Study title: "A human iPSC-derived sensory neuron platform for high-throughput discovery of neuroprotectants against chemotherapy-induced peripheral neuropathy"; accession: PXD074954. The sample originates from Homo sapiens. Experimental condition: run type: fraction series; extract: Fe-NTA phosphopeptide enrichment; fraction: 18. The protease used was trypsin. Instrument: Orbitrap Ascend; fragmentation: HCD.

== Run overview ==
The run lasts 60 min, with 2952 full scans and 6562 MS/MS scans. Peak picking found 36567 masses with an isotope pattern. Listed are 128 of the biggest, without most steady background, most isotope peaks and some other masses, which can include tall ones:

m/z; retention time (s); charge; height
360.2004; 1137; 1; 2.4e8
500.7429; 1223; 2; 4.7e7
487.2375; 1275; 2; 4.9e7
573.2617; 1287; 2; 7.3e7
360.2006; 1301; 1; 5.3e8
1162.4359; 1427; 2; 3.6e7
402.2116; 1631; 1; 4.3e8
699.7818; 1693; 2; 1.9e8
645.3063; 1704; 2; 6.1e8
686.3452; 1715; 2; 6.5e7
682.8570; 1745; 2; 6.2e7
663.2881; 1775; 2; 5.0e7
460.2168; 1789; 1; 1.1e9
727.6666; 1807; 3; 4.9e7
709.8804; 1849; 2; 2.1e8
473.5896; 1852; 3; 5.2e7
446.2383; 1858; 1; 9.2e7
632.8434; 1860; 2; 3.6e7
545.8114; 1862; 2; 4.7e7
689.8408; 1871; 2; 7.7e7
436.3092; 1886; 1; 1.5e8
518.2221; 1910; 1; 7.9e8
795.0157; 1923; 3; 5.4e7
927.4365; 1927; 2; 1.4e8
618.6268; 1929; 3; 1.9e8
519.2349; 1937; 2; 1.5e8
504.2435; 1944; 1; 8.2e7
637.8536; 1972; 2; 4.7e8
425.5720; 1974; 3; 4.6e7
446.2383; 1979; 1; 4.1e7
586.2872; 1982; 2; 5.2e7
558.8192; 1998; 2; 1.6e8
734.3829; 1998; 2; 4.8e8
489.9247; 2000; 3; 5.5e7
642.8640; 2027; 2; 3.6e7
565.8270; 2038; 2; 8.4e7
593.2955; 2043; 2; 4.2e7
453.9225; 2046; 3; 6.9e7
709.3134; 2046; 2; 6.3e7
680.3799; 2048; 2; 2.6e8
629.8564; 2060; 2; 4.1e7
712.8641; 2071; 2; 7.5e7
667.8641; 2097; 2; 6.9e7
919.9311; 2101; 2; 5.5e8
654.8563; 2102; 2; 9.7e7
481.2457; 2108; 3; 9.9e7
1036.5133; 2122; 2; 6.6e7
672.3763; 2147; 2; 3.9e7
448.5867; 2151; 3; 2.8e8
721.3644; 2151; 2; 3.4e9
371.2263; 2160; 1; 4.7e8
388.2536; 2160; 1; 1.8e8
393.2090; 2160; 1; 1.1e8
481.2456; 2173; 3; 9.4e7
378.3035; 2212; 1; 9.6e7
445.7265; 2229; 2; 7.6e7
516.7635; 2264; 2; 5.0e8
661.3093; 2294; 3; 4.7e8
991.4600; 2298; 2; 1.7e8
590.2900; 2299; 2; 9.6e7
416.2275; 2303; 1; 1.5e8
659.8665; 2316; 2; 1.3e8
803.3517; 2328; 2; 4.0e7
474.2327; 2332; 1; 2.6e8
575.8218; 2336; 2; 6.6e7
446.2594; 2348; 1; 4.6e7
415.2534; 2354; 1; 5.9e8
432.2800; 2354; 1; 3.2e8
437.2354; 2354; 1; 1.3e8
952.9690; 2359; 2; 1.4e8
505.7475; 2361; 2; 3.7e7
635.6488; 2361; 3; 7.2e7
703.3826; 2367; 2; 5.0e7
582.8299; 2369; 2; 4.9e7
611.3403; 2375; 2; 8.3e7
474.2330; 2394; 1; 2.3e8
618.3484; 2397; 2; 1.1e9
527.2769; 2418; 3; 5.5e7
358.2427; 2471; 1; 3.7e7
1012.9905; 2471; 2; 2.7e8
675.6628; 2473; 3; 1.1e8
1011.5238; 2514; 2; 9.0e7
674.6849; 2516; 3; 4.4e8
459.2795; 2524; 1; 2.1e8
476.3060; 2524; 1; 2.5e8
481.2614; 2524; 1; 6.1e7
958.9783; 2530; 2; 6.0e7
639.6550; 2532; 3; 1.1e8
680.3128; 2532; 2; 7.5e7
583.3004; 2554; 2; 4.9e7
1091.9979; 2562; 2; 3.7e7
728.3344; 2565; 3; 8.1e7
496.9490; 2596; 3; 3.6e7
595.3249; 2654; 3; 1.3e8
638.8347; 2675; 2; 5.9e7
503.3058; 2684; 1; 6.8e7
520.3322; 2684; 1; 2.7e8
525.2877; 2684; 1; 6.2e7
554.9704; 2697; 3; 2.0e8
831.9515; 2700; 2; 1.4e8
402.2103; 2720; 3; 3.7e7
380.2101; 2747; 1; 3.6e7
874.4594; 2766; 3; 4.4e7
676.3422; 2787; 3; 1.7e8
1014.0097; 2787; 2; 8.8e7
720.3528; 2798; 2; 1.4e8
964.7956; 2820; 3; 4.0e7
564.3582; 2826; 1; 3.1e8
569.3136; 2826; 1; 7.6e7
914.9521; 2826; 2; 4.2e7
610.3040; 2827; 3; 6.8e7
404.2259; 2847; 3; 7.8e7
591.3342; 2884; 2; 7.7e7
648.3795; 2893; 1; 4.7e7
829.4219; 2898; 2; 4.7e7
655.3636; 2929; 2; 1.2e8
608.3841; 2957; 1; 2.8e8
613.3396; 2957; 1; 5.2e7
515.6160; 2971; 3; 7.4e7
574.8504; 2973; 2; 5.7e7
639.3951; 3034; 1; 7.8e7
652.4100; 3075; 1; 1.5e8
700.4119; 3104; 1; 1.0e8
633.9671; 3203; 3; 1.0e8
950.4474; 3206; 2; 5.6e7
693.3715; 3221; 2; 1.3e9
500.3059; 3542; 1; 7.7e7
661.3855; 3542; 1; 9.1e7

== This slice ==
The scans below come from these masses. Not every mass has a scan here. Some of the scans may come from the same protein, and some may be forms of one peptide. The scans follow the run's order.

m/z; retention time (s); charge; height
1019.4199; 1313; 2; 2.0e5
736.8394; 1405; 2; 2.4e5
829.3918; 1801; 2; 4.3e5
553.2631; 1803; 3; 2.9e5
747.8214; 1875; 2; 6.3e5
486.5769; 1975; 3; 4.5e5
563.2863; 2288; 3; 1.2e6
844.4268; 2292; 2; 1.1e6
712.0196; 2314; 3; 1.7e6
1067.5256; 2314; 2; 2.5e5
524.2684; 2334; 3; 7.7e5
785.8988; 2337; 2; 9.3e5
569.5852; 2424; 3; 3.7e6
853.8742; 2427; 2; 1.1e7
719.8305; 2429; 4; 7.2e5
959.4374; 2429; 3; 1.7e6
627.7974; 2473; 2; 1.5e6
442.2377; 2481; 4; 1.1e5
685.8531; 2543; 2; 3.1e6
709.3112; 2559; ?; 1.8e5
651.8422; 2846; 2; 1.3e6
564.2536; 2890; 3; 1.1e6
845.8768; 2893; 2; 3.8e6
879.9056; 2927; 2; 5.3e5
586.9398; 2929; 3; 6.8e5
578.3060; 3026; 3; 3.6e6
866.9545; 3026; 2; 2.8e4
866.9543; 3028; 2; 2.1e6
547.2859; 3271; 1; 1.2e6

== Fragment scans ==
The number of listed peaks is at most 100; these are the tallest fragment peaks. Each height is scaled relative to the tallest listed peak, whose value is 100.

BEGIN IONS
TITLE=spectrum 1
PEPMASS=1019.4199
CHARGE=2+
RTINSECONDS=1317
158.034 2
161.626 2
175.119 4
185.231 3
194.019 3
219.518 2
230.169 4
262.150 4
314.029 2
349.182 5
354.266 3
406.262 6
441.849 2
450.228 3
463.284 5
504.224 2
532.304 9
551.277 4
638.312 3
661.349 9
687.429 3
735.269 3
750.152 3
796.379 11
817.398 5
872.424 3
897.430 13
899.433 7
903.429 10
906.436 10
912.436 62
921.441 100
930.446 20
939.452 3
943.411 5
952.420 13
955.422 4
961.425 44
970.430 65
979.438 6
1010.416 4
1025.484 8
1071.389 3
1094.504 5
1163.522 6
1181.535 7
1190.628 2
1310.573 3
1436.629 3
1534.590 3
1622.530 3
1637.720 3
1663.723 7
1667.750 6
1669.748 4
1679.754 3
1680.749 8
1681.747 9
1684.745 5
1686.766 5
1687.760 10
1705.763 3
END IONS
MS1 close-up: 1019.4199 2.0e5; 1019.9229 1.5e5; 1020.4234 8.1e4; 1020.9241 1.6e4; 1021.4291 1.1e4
Ion assignments: 175.119: y1, 262.150: y2, 349.182: y3, 450.228: y4, 551.277: y5, 638.312: y6, 796.379: y8, 897.430: y9, 1025.484: y10, 406.262: b1, 463.284: b2, 1094.504: y11-H3PO4, 1181.535: y12-H3PO4, 1310.573: y13-H3PO4, 1534.590: y15-H3PO4, 532.304: b3-H3PO4, 661.349: b4-H3PO4, 970.430: precursor-H3PO4++, 1010.416: precursor-H2O++
Sequences that fit:
* [+304.2071]-TGS[+79.9663]ESS[+79.9663]QTGTSTTSSR	85%
* [+304.2071]-TGS[+79.9663]ES[+79.9663]SQTGTSTTSSR	15%
The site of the modification is ambiguous.
From: Eukaryotic translation initiation factor 4B (EIF4B, P23588)

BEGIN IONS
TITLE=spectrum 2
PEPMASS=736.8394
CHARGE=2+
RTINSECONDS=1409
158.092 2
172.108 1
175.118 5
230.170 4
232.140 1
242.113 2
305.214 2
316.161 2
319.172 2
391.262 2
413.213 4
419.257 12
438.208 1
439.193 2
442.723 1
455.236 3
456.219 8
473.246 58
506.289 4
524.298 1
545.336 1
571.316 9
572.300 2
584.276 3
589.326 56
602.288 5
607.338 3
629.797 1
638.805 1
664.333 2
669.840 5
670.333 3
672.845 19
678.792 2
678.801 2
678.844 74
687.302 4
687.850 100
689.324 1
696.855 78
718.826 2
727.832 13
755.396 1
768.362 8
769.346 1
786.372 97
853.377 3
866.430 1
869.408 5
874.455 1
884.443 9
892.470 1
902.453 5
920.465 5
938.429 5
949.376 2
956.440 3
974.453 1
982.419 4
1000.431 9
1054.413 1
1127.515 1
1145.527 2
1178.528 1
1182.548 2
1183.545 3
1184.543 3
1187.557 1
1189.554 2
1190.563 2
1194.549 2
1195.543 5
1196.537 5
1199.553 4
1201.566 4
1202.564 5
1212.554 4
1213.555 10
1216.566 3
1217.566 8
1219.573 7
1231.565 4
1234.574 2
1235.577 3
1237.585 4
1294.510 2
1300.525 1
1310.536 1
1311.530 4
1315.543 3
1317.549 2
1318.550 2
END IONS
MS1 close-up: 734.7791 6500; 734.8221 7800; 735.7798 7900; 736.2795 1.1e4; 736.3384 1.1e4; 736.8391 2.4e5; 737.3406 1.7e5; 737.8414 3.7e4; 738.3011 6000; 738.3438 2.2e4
Ion assignments: 175.118: y1, 232.140: y2, 319.172: y3, 473.246: y5, 602.288: y6, 689.324: y7, 786.372: y8, 1054.413: y10, 419.257: b1, 506.289: b2, 687.302: b3, 1000.431: b6, 158.092: y1-NH3, 455.236: y5-H2O, 456.219: y5-NH3, 584.276: y6-H2O, 768.362: y8-H2O, 769.346: y8-NH3, 869.408: y9-H3PO4, 949.376: y9-H2O, 956.440: y10-H3PO4, 589.326: b3-H3PO4, 853.377: b5-H2O, 902.453: b6-H3PO4, 982.419: b6-H2O, 391.262: a1, 687.850: precursor-H3PO4++, 727.832: precursor-H2O++, 242.113: internal PGS, 305.214: cleaved tag
Sequences that fit:
* [+304.2071]-NST[+79.9663]PSEPGSGR	99%
From: Hepatoma-derived growth factor (HDGF, P51858)

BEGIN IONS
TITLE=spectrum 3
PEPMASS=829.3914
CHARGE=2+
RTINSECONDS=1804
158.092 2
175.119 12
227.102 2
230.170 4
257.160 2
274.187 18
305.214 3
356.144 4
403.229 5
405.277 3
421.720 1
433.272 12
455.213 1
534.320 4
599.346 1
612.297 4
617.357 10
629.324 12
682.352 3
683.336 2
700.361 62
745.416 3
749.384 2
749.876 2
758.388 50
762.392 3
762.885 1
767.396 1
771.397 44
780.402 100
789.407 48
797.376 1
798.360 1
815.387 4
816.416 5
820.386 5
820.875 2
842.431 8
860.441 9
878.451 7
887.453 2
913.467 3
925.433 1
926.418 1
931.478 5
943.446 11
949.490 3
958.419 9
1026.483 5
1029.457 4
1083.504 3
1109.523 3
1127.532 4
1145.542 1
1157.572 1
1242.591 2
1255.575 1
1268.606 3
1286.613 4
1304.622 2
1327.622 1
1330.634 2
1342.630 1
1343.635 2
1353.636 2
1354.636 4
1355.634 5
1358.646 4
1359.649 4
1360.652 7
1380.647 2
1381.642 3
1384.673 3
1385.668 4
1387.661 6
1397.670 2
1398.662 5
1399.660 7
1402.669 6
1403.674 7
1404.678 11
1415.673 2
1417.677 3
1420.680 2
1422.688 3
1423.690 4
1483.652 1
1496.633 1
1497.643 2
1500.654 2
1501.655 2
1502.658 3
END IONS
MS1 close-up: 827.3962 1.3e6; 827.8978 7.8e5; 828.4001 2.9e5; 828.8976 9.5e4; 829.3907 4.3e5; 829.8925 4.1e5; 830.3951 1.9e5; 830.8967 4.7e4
Ion assignments: 175.119: y1, 274.187: y2, 403.229: y3, 629.324: y5, 700.361: y6, 815.387: y7, 943.446: y8, 433.272: b1, 534.320: b2, 958.419: b5, 1029.457: b6, 1483.652: b10, 158.092: y1-NH3, 257.160: y2-NH3, 612.297: y5-NH3, 682.352: y6-H2O, 683.336: y6-NH3, 797.376: y7-H2O, 798.360: y7-NH3, 925.433: y8-H2O, 926.418: y8-NH3, 1026.483: y9-H3PO4, 1127.532: y10-H3PO4, 617.357: b3-H3PO4, 745.416: b4-H3PO4, 860.441: b5-H3PO4, 931.478: b6-H3PO4, 1157.572: b8-H3PO4, 1286.613: b9-H3PO4, 405.277: a1, 780.402: precursor-H3PO4++, 820.386: precursor-H2O++, 820.875: precursor-NH3++, 227.102: internal PE, 356.144: internal PEE, 455.213: internal PEEV, 305.214: cleaved tag
Sequences that fit:
* [+304.2071]-QTT[+79.9663]QDAPEEVR	98%
From: Spliceosome-associated protein CWC15 homolog (CWC15, Q9P013)

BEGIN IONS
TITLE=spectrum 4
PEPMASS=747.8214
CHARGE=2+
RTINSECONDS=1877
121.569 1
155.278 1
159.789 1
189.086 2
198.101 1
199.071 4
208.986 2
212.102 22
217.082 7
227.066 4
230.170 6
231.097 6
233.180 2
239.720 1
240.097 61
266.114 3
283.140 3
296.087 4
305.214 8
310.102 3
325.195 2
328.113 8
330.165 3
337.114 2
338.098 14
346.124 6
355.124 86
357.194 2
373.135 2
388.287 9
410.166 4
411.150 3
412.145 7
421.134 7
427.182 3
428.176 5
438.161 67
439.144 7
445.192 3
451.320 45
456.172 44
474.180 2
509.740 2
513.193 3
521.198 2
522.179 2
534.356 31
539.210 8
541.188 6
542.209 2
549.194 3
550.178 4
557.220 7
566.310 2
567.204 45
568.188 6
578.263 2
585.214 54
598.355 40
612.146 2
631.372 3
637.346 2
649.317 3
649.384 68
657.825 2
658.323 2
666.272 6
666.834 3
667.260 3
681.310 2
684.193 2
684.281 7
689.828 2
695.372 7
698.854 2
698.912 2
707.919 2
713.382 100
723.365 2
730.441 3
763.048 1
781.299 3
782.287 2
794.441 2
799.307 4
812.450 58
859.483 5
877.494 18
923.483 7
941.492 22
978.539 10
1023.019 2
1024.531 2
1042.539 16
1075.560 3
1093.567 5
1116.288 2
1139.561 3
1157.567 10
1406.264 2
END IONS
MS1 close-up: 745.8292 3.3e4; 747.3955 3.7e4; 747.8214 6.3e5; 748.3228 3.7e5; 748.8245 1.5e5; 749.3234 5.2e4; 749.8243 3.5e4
Ion assignments: 451.320: y1, 598.355: y2, 713.382: y3, 812.450: y4, 941.492: y5, 1042.539: y6, 1157.567: y7, 534.356: y2-CH4SO, 649.384: y3-CH4SO, 695.372: y3-H2O, 794.441: y4-H2O, 877.494: y5-CH4SO, 923.483: y5-H2O, 978.539: y6-CH4SO, 1024.531: y6-H2O, 1093.567: y7-CH4SO, 1139.561: y7-H2O, 240.097: b2-H3PO4, 355.124: b3-H3PO4, 456.172: b4-H3PO4, 585.214: b5-H3PO4, 684.281: b6-H3PO4, 799.307: b7-H3PO4, 189.086: internal DT-CO, 199.071: internal DT-H2O, 217.082: internal DT, 231.097: internal TE, 328.113: internal DTE-H2O, 330.165: internal TEV, 346.124: internal DTE, 445.192: internal DTEV, 474.180: internal QDTE, 305.214: cleaved tag
Sequences that fit:
* [+42.0106]-S[+79.9663]QDTEVDM[+15.9949]K[+304.2071]	99%
From: Amino acid transporter heavy chain SLC3A2 (SLC3A2, P08195)

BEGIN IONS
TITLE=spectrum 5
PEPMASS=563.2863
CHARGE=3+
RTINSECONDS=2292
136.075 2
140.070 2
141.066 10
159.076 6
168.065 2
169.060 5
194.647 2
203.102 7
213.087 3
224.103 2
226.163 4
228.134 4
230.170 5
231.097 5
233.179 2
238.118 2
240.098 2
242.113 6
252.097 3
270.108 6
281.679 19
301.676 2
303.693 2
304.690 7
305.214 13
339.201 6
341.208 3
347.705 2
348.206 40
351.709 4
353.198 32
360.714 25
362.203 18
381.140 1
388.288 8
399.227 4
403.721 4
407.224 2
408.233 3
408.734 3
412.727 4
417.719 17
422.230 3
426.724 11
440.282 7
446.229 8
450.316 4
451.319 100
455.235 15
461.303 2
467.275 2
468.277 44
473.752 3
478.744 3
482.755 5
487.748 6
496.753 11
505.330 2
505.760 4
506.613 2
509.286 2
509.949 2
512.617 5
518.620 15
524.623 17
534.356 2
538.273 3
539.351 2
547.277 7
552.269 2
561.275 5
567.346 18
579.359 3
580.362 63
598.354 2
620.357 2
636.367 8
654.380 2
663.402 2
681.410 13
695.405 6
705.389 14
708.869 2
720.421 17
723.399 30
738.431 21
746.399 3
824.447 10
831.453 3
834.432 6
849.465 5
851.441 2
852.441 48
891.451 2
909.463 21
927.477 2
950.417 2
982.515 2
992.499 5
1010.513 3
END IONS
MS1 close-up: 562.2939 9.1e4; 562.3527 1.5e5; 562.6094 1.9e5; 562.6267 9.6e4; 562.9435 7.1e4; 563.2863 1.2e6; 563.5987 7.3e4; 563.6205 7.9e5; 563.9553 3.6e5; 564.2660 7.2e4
Ion assignments: 451.319: y1, 226.163: y1++, 580.362: y2, 681.410: y3, 341.208: y3++, 738.431: y4, 468.277: b1, 567.346: b2, 654.380: b3, 950.417: b5, 281.679: y2-H2O++, 663.402: y3-H2O, 720.421: y4-H2O, 360.714: y4-H2O++, 849.465: y5-H2O, 636.367: b3-H2O, 723.399: b4-H3PO4, 852.441: b5-H3PO4, 909.463: b6-H3PO4, 1010.513: b7-H3PO4, 440.282: a1, 539.351: a2, 141.066: internal GT-H2O, 159.076: internal GT, 203.102: internal TE-CO, 213.087: internal TE-H2O, 231.097: internal TE, 136.075: immonium Y, 305.214: cleaved tag
Sequences that fit:
* [+304.2071]-YVSS[+79.9663]EGTEK[+304.2071]	90%
* [+304.2071]-YVS[+79.9663]SEGTEK[+304.2071]	10%
The site of the modification is ambiguous.
From: Ankyrin-2 (ANK2, Q01484)

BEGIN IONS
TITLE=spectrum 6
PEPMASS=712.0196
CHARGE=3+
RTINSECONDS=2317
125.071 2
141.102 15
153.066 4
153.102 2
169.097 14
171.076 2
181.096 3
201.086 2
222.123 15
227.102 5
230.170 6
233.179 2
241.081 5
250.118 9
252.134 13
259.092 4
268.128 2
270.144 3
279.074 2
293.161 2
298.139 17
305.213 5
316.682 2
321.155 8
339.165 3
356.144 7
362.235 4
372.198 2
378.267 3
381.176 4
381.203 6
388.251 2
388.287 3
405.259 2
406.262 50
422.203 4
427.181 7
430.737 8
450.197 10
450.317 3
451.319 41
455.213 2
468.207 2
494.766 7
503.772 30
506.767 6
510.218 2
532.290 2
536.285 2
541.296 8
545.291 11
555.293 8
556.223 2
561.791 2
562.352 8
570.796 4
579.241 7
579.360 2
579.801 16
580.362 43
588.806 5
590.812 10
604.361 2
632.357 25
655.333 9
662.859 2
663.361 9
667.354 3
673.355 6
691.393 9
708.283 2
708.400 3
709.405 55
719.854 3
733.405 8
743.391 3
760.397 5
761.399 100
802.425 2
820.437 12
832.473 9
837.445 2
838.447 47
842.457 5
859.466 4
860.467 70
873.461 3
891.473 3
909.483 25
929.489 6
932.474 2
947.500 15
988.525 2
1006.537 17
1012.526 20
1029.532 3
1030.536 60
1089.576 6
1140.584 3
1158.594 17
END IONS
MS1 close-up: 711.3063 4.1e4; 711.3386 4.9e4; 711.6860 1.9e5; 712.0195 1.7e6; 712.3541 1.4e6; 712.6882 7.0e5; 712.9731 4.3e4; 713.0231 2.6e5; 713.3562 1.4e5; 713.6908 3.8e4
Ion assignments: 451.319: y1, 580.362: y2, 709.405: y3, 838.447: y4, 909.483: y5, 1006.537: y6, 503.772: y6++, 406.262: b1, 632.357: b3, 761.399: b4, 860.467: b5, 947.500: b6, 562.352: y2-H2O, 691.393: y3-H2O, 820.437: y4-H2O, 891.473: y5-H2O, 988.525: y6-H2O, 494.766: y6-H2O++, 1089.576: y7-H3PO4, 545.291: y7-H3PO4++, 588.806: y8-H3PO4++, 743.391: b4-H2O, 842.457: b5-H2O, 929.489: b6-H2O, 1030.536: b7-H3PO4, 378.267: a1, 604.361: a3, 733.405: a4, 832.473: a5, 141.102: internal PA-CO, 169.097: internal PA, 201.086: internal AE, 227.102: internal PE, 241.081: internal EE-H2O, 259.092: internal EE, 279.074: internal T[+79.9663]P, 298.139: internal PAE, 356.144: internal PEE, 427.181: internal PAEE, 455.213: internal PEEV, 556.223: internal PAEEE, 305.213: cleaved tag
Sequences that fit:
* [+304.2071]-TPEEVST[+79.9663]PAEEEK[+304.2071]	99%
From: Ankyrin-2 (ANK2, Q01484)

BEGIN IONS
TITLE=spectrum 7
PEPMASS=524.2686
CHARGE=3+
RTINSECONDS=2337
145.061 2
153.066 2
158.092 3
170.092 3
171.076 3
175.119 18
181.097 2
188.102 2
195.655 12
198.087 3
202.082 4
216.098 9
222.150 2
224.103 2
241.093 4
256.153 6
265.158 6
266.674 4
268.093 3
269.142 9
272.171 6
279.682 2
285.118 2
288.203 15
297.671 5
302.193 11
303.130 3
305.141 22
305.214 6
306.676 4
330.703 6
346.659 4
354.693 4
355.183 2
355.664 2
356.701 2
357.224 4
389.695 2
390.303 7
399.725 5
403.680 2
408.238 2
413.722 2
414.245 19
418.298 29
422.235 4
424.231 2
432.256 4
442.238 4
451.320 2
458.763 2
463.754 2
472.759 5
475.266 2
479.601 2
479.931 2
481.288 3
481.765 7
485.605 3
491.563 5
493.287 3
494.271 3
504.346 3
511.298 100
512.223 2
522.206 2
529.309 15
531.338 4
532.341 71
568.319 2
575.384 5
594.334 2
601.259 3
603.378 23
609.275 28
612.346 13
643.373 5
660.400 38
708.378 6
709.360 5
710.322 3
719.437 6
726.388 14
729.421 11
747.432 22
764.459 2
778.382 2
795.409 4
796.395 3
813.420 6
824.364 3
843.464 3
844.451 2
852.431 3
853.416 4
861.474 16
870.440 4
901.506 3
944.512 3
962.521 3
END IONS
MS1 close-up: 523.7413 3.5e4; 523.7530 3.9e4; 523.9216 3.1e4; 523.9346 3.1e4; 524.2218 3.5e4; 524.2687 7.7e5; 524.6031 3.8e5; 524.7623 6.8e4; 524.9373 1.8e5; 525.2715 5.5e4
Ion assignments: 175.119: y1, 288.203: y2, 512.223: y4, 609.275: y5, 305.141: y5++, 710.322: y6, 355.664: y6++, 824.364: y7, 418.298: b1, 532.341: b2, 603.378: b3, 660.400: b4, 747.432: b5, 861.474: b6, 962.521: b7, 158.092: y1-NH3, 357.224: y3-H3PO4, 414.245: y4-H3PO4, 511.298: y5-H3PO4, 256.153: y5-H3PO4++, 612.346: y6-H3PO4, 306.676: y6-H3PO4++, 346.659: y6-H2O++, 726.388: y7-H3PO4, 403.680: y7-H2O++, 813.420: y8-H3PO4, 870.440: y9-H3PO4, 643.373: b4-NH3, 729.421: b5-H2O, 843.464: b6-H2O, 844.451: b6-NH3, 944.512: b7-H2O, 390.303: a1, 504.346: a2, 575.384: a3, 719.437: a5, 145.061: internal GS, 188.102: internal NT-CO, 198.087: internal NT-H2O, 202.082: internal SN, 216.098: internal NT, 285.118: internal SNT-H2O, 303.130: internal SNT, 305.214: cleaved tag
Sequences that fit:
* [+304.2071]-INAGSNTPGS[+79.9663]IR	99%
From: Ventricular zone-expressed PH domain-containing protein homolog 1 (VEPH1, Q14D04)

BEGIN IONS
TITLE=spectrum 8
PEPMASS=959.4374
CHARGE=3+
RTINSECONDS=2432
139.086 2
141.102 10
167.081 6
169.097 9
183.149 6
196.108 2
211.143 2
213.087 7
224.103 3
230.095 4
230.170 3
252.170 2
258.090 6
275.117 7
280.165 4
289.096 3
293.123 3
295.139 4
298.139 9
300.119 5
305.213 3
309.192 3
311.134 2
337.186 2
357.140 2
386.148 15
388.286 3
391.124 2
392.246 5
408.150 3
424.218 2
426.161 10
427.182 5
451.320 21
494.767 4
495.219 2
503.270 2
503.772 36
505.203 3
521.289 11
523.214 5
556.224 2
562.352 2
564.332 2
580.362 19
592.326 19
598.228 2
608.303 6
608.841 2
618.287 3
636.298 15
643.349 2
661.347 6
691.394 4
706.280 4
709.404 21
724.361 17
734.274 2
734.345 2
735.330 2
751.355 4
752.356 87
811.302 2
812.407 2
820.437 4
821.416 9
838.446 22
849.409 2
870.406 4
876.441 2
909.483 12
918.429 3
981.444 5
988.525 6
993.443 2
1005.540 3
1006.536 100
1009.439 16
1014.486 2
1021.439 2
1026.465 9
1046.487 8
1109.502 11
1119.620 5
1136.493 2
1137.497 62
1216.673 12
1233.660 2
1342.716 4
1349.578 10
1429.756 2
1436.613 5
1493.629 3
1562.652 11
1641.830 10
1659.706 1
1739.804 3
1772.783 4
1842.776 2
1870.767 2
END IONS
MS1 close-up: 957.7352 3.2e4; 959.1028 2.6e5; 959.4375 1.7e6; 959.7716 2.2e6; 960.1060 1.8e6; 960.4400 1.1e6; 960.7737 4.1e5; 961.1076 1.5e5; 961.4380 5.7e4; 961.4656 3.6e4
Ion assignments: 451.320: y1, 580.362: y2, 709.404: y3, 838.446: y4, 909.483: y5, 1006.536: y6, 503.772: y6++, 1119.620: y7, 1216.673: y8, 608.841: y8++, 1739.804: y13, 870.406: y13++, 392.246: b1, 521.289: b2, 592.326: b3, 752.356: b4, 849.409: b5, 1009.439: b6, 1137.497: b7, 1349.578: b9, 1436.613: b10, 1493.629: b11, 1870.767: b14, 562.352: y2-H2O, 691.394: y3-H2O, 820.437: y4-H2O, 821.416: y4-NH3, 988.525: y6-H2O, 494.767: y6-H2O++, 643.349: y9-H3PO4++, 1342.716: y10-H3PO4, 1429.756: y11-H3PO4, 1641.830: y13-H3PO4, 734.345: b4-H2O, 1562.652: b12-H3PO4, 1659.706: b13-H3PO4, 1772.783: b14-H3PO4, 564.332: a3, 724.361: a4, 981.444: a6, 1109.502: a7, 1842.776: a14, 141.102: internal PA-CO, 169.097: internal PA, 183.149: internal PL-CO, 211.143: internal PL, 213.087: internal PD, 230.095: internal C[+57.0215]P-CO, 258.090: internal C[+57.0215]P, 289.096: internal C[+57.0215]Q, 298.139: internal PAE, 300.119: internal PDS, 357.140: internal PDSG, 386.148: internal PC[+57.0215]Q, 427.182: internal PAEE, 556.224: internal PAEEE, 598.228: internal PC[+57.0215]QPD, 305.213: cleaved tag
Sequences that fit:
* [+304.2071]-SEAC[+57.0215]PC[+57.0215]QPDSGS[+79.9663]PLPAEEEK[+304.2071]	99%
From: Protein scribble homolog (SCRIB, Q14160)

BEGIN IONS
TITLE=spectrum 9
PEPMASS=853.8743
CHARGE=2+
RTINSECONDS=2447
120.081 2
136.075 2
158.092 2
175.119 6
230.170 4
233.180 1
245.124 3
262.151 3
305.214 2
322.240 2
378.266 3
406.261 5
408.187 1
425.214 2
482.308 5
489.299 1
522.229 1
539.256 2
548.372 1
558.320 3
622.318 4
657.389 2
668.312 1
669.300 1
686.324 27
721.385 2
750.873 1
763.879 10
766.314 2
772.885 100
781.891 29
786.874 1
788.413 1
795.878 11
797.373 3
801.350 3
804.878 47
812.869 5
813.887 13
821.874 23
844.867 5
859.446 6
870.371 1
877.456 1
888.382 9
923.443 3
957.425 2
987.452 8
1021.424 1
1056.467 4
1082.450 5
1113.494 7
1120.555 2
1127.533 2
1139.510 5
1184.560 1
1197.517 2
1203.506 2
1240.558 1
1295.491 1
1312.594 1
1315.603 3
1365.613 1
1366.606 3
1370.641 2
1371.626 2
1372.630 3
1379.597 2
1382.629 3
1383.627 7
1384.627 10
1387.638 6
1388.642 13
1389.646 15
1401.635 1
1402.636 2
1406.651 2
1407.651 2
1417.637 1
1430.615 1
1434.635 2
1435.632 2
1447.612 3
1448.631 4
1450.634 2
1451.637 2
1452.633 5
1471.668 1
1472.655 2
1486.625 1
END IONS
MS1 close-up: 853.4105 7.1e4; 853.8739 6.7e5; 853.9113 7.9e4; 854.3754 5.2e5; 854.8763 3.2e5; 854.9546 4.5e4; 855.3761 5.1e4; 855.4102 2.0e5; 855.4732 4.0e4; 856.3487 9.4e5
Ion assignments: 175.119: y1, 262.151: y2, 425.214: y3, 539.256: y4, 686.324: y5, 801.350: y6, 888.382: y7, 987.452: y8, 406.261: b1, 1021.424: b6, 158.092: y1-NH3, 245.124: y2-NH3, 408.187: y3-NH3, 522.229: y4-NH3, 668.312: y5-H2O, 669.300: y5-NH3, 870.371: y7-H2O, 1056.467: y9-H3PO4, 1203.506: y10-H3PO4, 489.299: b2-CH4SO, 622.318: b3-H3PO4, 721.385: b4-H3PO4, 923.443: b6-H3PO4, 957.425: b6-CH4SO, 1184.560: b8-H3PO4, 378.266: a1, 804.878: precursor-H3PO4++, 821.874: precursor-CH4SO++, 844.867: precursor-H2O++, 120.081: immonium F, 136.075: immonium Y, 305.214: cleaved tag
Sequences that fit:
* [+304.2071]-TM[+15.9949]S[+79.9663]VSDFNYSR	99%
From: Erbin (ERBIN, Q96RT1)

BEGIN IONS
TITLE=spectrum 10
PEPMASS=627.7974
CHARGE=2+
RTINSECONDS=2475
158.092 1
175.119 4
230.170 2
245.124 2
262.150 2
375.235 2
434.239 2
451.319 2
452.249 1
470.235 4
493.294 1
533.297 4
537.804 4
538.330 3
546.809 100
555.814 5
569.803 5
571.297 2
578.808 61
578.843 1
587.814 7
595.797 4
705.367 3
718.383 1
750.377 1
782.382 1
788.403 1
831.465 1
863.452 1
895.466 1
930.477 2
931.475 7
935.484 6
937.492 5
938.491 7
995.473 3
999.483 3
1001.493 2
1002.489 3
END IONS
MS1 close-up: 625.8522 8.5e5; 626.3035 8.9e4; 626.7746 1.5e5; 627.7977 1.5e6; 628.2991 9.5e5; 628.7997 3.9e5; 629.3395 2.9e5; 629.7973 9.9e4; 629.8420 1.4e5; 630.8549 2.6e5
Ion assignments: 175.119: y1, 262.150: y2, 375.235: y3, 452.249: b1, 158.092: y1-NH3, 245.124: y2-NH3, 705.367: y7-H3PO4, 782.382: b5-H3PO4, 895.466: b6-H3PO4, 578.808: precursor-H3PO4++, 595.797: precursor-CH4SO++
Sequences that fit:
* [+304.2071]-M[+15.9949]GFGS[+79.9663]ISR	95%
From: Kazrin (KAZN, Q674X7)

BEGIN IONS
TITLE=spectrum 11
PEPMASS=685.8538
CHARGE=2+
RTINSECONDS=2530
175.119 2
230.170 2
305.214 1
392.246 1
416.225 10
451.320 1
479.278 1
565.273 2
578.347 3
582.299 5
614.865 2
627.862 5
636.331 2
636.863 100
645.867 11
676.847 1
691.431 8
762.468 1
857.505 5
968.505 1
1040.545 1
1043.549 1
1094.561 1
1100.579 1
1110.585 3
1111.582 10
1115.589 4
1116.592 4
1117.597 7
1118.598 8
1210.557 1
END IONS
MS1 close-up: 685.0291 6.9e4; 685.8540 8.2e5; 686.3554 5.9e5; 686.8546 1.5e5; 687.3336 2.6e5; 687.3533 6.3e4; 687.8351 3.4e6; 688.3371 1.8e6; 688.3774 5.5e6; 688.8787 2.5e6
Ion assignments: 175.119: y1, 416.225: y4, 392.246: b1, 479.278: b2, 578.347: b3, 691.431: b4, 582.299: y6-H3PO4, 857.505: b6-H3PO4, 636.863: precursor-H3PO4++, 676.847: precursor-H2O++, 305.214: cleaved tag
Sequences that fit:
* [+304.2071]-SSVLPS[+79.9663]PSGR	99%
From: Nuclear pore complex protein Nup214 (NUP214, P35658)

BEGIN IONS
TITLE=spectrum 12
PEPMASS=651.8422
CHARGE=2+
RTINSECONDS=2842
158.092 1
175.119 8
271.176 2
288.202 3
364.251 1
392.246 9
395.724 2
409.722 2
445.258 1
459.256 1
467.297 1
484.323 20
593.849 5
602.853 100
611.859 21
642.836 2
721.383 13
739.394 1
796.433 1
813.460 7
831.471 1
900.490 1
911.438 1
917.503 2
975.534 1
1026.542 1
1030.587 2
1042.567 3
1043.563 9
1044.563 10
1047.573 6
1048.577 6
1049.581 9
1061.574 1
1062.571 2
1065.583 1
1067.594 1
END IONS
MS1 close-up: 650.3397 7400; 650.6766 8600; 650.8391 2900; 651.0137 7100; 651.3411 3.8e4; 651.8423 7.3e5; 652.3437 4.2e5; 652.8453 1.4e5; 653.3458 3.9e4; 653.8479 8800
Ion assignments: 175.119: y1, 288.202: y2, 484.323: y4, 911.438: y7, 392.246: b1, 158.092: y1-NH3, 271.176: y2-NH3, 467.297: y4-NH3, 813.460: y7-H3PO4, 721.383: b4-H3PO4, 917.503: b6-H3PO4, 1030.587: b7-H3PO4, 364.251: a1, 602.853: precursor-H3PO4++, 642.836: precursor-H2O++
Sequences that fit:
* [+304.2071]-SPYS[+79.9663]PVLR	65%
* something unlisted	35%
From: Cyclin-dependent kinase 13 (CDK13, Q14004), if the peptide is right

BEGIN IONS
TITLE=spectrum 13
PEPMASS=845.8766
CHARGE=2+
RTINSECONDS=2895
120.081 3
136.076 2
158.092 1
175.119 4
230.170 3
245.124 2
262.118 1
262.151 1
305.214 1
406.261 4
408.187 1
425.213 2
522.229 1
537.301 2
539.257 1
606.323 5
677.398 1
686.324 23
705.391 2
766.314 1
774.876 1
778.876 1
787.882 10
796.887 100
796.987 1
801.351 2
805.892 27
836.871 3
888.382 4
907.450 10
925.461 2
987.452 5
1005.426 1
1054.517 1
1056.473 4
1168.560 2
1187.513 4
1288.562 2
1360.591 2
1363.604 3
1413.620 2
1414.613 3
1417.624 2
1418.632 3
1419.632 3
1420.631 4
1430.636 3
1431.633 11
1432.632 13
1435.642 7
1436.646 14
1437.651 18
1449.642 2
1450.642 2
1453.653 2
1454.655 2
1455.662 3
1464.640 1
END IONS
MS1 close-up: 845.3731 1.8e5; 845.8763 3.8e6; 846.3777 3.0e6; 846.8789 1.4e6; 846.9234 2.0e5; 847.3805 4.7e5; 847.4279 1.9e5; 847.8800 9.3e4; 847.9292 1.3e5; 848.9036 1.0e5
Relative to scan 9, this peptide measures about 16.00 Da lighter. The peaks in common include scan 9's y1, y2, y3, y4, y5, y6, y7 and y8. Moved by the same mass: scan 9's b6 to 1005.426.
Ion assignments: 175.119: y1, 262.151: y2, 425.213: y3, 539.257: y4, 686.324: y5, 801.351: y6, 888.382: y7, 987.452: y8, 406.261: b1, 537.301: b2, 1005.426: b6, 158.092: y1-NH3, 245.124: y2-NH3, 408.187: y3-NH3, 522.229: y4-NH3, 1056.473: y9-H3PO4, 1187.513: y10-H3PO4, 606.323: b3-H3PO4, 705.391: b4-H3PO4, 907.450: b6-H3PO4, 1054.517: b7-H3PO4, 1168.560: b8-H3PO4, 796.887: precursor-H3PO4++, 836.871: precursor-H2O++, 262.118: internal FN, 120.081: immonium F, 136.076: immonium Y, 305.214: cleaved tag
Sequences that fit:
* [+304.2071]-TMS[+79.9663]VSDFNYSR	99%
From: Erbin (ERBIN, Q96RT1)

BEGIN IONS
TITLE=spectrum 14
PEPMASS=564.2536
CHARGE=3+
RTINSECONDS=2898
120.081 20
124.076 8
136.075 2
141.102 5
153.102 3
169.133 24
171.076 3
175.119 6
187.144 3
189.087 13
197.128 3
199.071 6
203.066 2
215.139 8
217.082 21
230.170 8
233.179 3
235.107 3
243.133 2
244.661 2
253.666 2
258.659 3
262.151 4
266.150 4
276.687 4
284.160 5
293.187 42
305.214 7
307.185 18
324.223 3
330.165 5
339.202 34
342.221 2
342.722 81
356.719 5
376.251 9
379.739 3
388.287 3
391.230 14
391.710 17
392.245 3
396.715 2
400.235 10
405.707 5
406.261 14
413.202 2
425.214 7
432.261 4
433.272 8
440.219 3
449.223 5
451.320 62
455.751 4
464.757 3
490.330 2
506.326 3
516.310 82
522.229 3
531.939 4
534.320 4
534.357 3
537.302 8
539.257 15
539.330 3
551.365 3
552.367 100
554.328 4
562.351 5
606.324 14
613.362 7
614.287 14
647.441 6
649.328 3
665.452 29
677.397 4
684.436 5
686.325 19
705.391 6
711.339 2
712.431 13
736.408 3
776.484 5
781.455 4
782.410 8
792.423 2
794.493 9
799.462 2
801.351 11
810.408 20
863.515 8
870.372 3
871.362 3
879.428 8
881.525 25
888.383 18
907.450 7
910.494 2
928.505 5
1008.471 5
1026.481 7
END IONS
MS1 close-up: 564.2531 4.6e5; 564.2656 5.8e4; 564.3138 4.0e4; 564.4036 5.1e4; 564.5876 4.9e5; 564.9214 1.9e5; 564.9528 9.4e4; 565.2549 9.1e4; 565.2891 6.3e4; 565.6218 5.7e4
The same neutral mass as scan 13, at another charge and at about the same time. Recurring here: that scan's b2, y1, y2, y3, y4, y5, y6 and y7.
Ion assignments: 175.119: y1, 262.151: y2, 425.214: y3, 539.257: y4, 686.325: y5, 801.351: y6, 888.383: y7, 406.261: b1, 537.302: b2, 522.229: y4-NH3, 870.372: y7-H2O, 871.362: y7-NH3, 606.324: b3-H3PO4, 705.391: b4-H3PO4, 792.423: b5-H3PO4, 907.450: b6-H3PO4, 120.081: immonium F, 136.075: immonium Y, 305.214: cleaved tag
Sequences that fit:
* [+304.2071]-TMS[+79.9663]VSDFNYSR	99%
From: Erbin (ERBIN, Q96RT1)

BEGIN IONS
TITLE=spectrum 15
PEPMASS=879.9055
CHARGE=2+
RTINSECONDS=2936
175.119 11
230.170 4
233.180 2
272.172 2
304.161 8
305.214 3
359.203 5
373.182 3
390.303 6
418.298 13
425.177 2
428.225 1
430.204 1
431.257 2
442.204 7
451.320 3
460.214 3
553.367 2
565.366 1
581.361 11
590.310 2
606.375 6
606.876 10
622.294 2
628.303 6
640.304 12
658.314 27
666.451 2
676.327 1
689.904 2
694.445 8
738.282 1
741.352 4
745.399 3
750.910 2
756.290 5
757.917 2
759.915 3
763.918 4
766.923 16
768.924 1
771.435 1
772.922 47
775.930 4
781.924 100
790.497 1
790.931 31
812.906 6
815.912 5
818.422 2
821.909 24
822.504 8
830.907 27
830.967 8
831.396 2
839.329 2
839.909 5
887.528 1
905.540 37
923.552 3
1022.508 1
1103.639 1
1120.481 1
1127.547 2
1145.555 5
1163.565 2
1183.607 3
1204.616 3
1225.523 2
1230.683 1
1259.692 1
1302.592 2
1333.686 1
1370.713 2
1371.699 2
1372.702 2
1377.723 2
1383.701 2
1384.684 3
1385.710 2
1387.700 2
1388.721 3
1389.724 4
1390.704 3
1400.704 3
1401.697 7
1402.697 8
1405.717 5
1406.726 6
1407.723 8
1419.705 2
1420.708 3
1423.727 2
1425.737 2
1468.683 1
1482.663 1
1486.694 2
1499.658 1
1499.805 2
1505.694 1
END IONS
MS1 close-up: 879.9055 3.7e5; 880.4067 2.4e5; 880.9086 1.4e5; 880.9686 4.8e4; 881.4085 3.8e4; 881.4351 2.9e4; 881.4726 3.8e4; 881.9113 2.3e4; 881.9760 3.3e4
Ion assignments: 175.119: y1, 304.161: y2, 756.290: y6, 418.298: b1, 581.361: b2, 694.445: b3, 822.504: b4, 373.182: y3-H3PO4, 460.214: y4-H3PO4, 658.314: y6-H3PO4, 738.282: y6-H2O, 839.329: y7-H3PO4, 905.540: b5-H3PO4, 1103.639: b7-H3PO4, 1183.607: b7-H2O, 390.303: a1, 553.367: a2, 666.451: a3, 305.214: cleaved tag
Sequences that fit:
* [+304.2071]-LYLQT[+79.9663]PTSS[+79.9663]ER	90%
* [+304.2071]-LYLQT[+79.9663]PTS[+79.9663]SER	10%
The site of the modification is ambiguous.
From: Ankyrin-2 (ANK2, Q01484)

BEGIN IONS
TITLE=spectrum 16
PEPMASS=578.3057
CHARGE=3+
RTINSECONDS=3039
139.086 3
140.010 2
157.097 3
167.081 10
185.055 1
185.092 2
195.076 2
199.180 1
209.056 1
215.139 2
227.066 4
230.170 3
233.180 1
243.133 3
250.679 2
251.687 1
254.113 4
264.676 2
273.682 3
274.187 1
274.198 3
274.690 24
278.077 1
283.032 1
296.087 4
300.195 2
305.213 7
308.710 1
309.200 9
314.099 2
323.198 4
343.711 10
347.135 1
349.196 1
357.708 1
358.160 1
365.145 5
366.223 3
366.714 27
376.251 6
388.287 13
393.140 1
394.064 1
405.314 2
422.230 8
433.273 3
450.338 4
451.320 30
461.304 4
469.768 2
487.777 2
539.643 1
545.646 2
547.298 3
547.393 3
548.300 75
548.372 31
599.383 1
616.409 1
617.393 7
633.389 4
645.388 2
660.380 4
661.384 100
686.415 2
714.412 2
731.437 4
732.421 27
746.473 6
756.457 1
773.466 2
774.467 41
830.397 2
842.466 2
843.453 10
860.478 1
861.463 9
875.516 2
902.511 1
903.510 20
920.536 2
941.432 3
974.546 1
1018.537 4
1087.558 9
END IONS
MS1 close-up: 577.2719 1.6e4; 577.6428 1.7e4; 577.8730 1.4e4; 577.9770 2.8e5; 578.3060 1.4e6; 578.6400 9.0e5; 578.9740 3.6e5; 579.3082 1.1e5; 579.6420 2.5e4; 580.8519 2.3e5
Ion assignments: 451.320: y1, 548.372: y2, 274.690: y2++, 830.397: y4, 376.251: b1, 433.273: b2, 548.300: b3, 661.384: b4, 774.467: b5, 903.510: b6, 1018.537: b7, 617.393: y3-H3PO4, 309.200: y3-H3PO4++, 732.421: y4-H3PO4, 366.714: y4-H3PO4++, 861.463: y5-H3PO4, 941.432: y5-H2O, 974.546: y6-H3PO4, 487.777: y6-H3PO4++, 756.457: b5-H2O, 1087.558: b8-H3PO4, 633.389: a4, 746.473: a5, 875.516: a6, 545.646: precursor-H3PO4+++, 215.139: internal LE-CO, 243.133: internal LE, 283.032: internal DS[+79.9663], 358.160: internal LED, 305.213: cleaved tag
Sequences that fit:
* [+304.2071]-AGDLLEDS[+79.9663]PK[+304.2071]	99%
From: Hepatoma-derived growth factor (HDGF, P51858)

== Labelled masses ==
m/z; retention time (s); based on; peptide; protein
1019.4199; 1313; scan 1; [+304.2071]-TGS[+79.9663]ESS[+79.9663]QTGTSTTSSR (site uncertain); EIF4B
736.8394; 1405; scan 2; [+304.2071]-NST[+79.9663]PSEPGSGR; HDGF
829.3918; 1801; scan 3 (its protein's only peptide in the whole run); [+304.2071]-QTT[+79.9663]QDAPEEVR; CWC15 (rests on one peptide)
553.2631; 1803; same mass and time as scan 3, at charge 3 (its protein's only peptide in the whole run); [+304.2071]-QTT[+79.9663]QDAPEEVR; CWC15 (rests on one peptide)
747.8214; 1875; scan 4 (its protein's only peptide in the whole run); [+42.0106]-S[+79.9663]QDTEVDM[+15.9949]K[+304.2071]; SLC3A2 (rests on one peptide)
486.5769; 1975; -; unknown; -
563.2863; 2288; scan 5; [+304.2071]-YVSS[+79.9663]EGTEK[+304.2071] (site uncertain); ANK2
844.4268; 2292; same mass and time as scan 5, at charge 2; [+304.2071]-YVSS[+79.9663]EGTEK[+304.2071] (site uncertain); ANK2
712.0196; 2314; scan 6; [+304.2071]-TPEEVST[+79.9663]PAEEEK[+304.2071]; ANK2
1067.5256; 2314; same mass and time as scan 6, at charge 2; [+304.2071]-TPEEVST[+79.9663]PAEEEK[+304.2071]; ANK2
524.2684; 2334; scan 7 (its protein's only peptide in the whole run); [+304.2071]-INAGSNTPGS[+79.9663]IR; VEPH1 (rests on one peptide)
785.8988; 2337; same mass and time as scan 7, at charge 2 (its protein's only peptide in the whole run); [+304.2071]-INAGSNTPGS[+79.9663]IR; VEPH1 (rests on one peptide)
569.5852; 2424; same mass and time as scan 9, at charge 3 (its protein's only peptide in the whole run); [+304.2071]-TM[+15.9949]S[+79.9663]VSDFNYSR; ERBIN (rests on one peptide)
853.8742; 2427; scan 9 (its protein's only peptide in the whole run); [+304.2071]-TM[+15.9949]S[+79.9663]VSDFNYSR; ERBIN (rests on one peptide)
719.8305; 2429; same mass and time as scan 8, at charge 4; [+304.2071]-SEAC[+57.0215]PC[+57.0215]QPDSGS[+79.9663]PLPAEEEK[+304.2071]; SCRIB
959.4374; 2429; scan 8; [+304.2071]-SEAC[+57.0215]PC[+57.0215]QPDSGS[+79.9663]PLPAEEEK[+304.2071]; SCRIB
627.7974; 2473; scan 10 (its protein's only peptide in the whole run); [+304.2071]-M[+15.9949]GFGS[+79.9663]ISR; KAZN (rests on one peptide)
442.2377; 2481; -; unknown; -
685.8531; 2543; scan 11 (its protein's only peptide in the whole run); [+304.2071]-SSVLPS[+79.9663]PSGR; NUP214 (rests on one peptide)
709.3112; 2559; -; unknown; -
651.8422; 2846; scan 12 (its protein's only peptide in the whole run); [+304.2071]-SPYS[+79.9663]PVLR (uncertain); CDK13, if the peptide is right (rests on one peptide)
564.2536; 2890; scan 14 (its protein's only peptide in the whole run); [+304.2071]-TMS[+79.9663]VSDFNYSR; ERBIN (rests on one peptide)
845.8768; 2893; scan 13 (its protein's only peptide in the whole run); [+304.2071]-TMS[+79.9663]VSDFNYSR; ERBIN (rests on one peptide)
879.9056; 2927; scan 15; [+304.2071]-LYLQT[+79.9663]PTSS[+79.9663]ER (site uncertain); ANK2
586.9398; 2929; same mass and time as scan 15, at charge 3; [+304.2071]-LYLQT[+79.9663]PTSS[+79.9663]ER (site uncertain); ANK2
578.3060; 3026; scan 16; [+304.2071]-AGDLLEDS[+79.9663]PK[+304.2071]; HDGF
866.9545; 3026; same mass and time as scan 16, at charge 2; [+304.2071]-AGDLLEDS[+79.9663]PK[+304.2071]; HDGF
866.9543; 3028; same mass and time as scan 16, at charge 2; [+304.2071]-AGDLLEDS[+79.9663]PK[+304.2071]; HDGF
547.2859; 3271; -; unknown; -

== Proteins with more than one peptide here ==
- Scans 2 and 16: 2 peptides of Hepatoma-derived growth factor (HDGF, P51858). These scans cover residues 158-167 and 198-208 of its 240 residues.
- Scans 5, 6 and 15: 3 peptides of Ankyrin-2 (ANK2, Q01484). These scans cover residues 3797-3820 and 3907-3915 of its 3957 residues.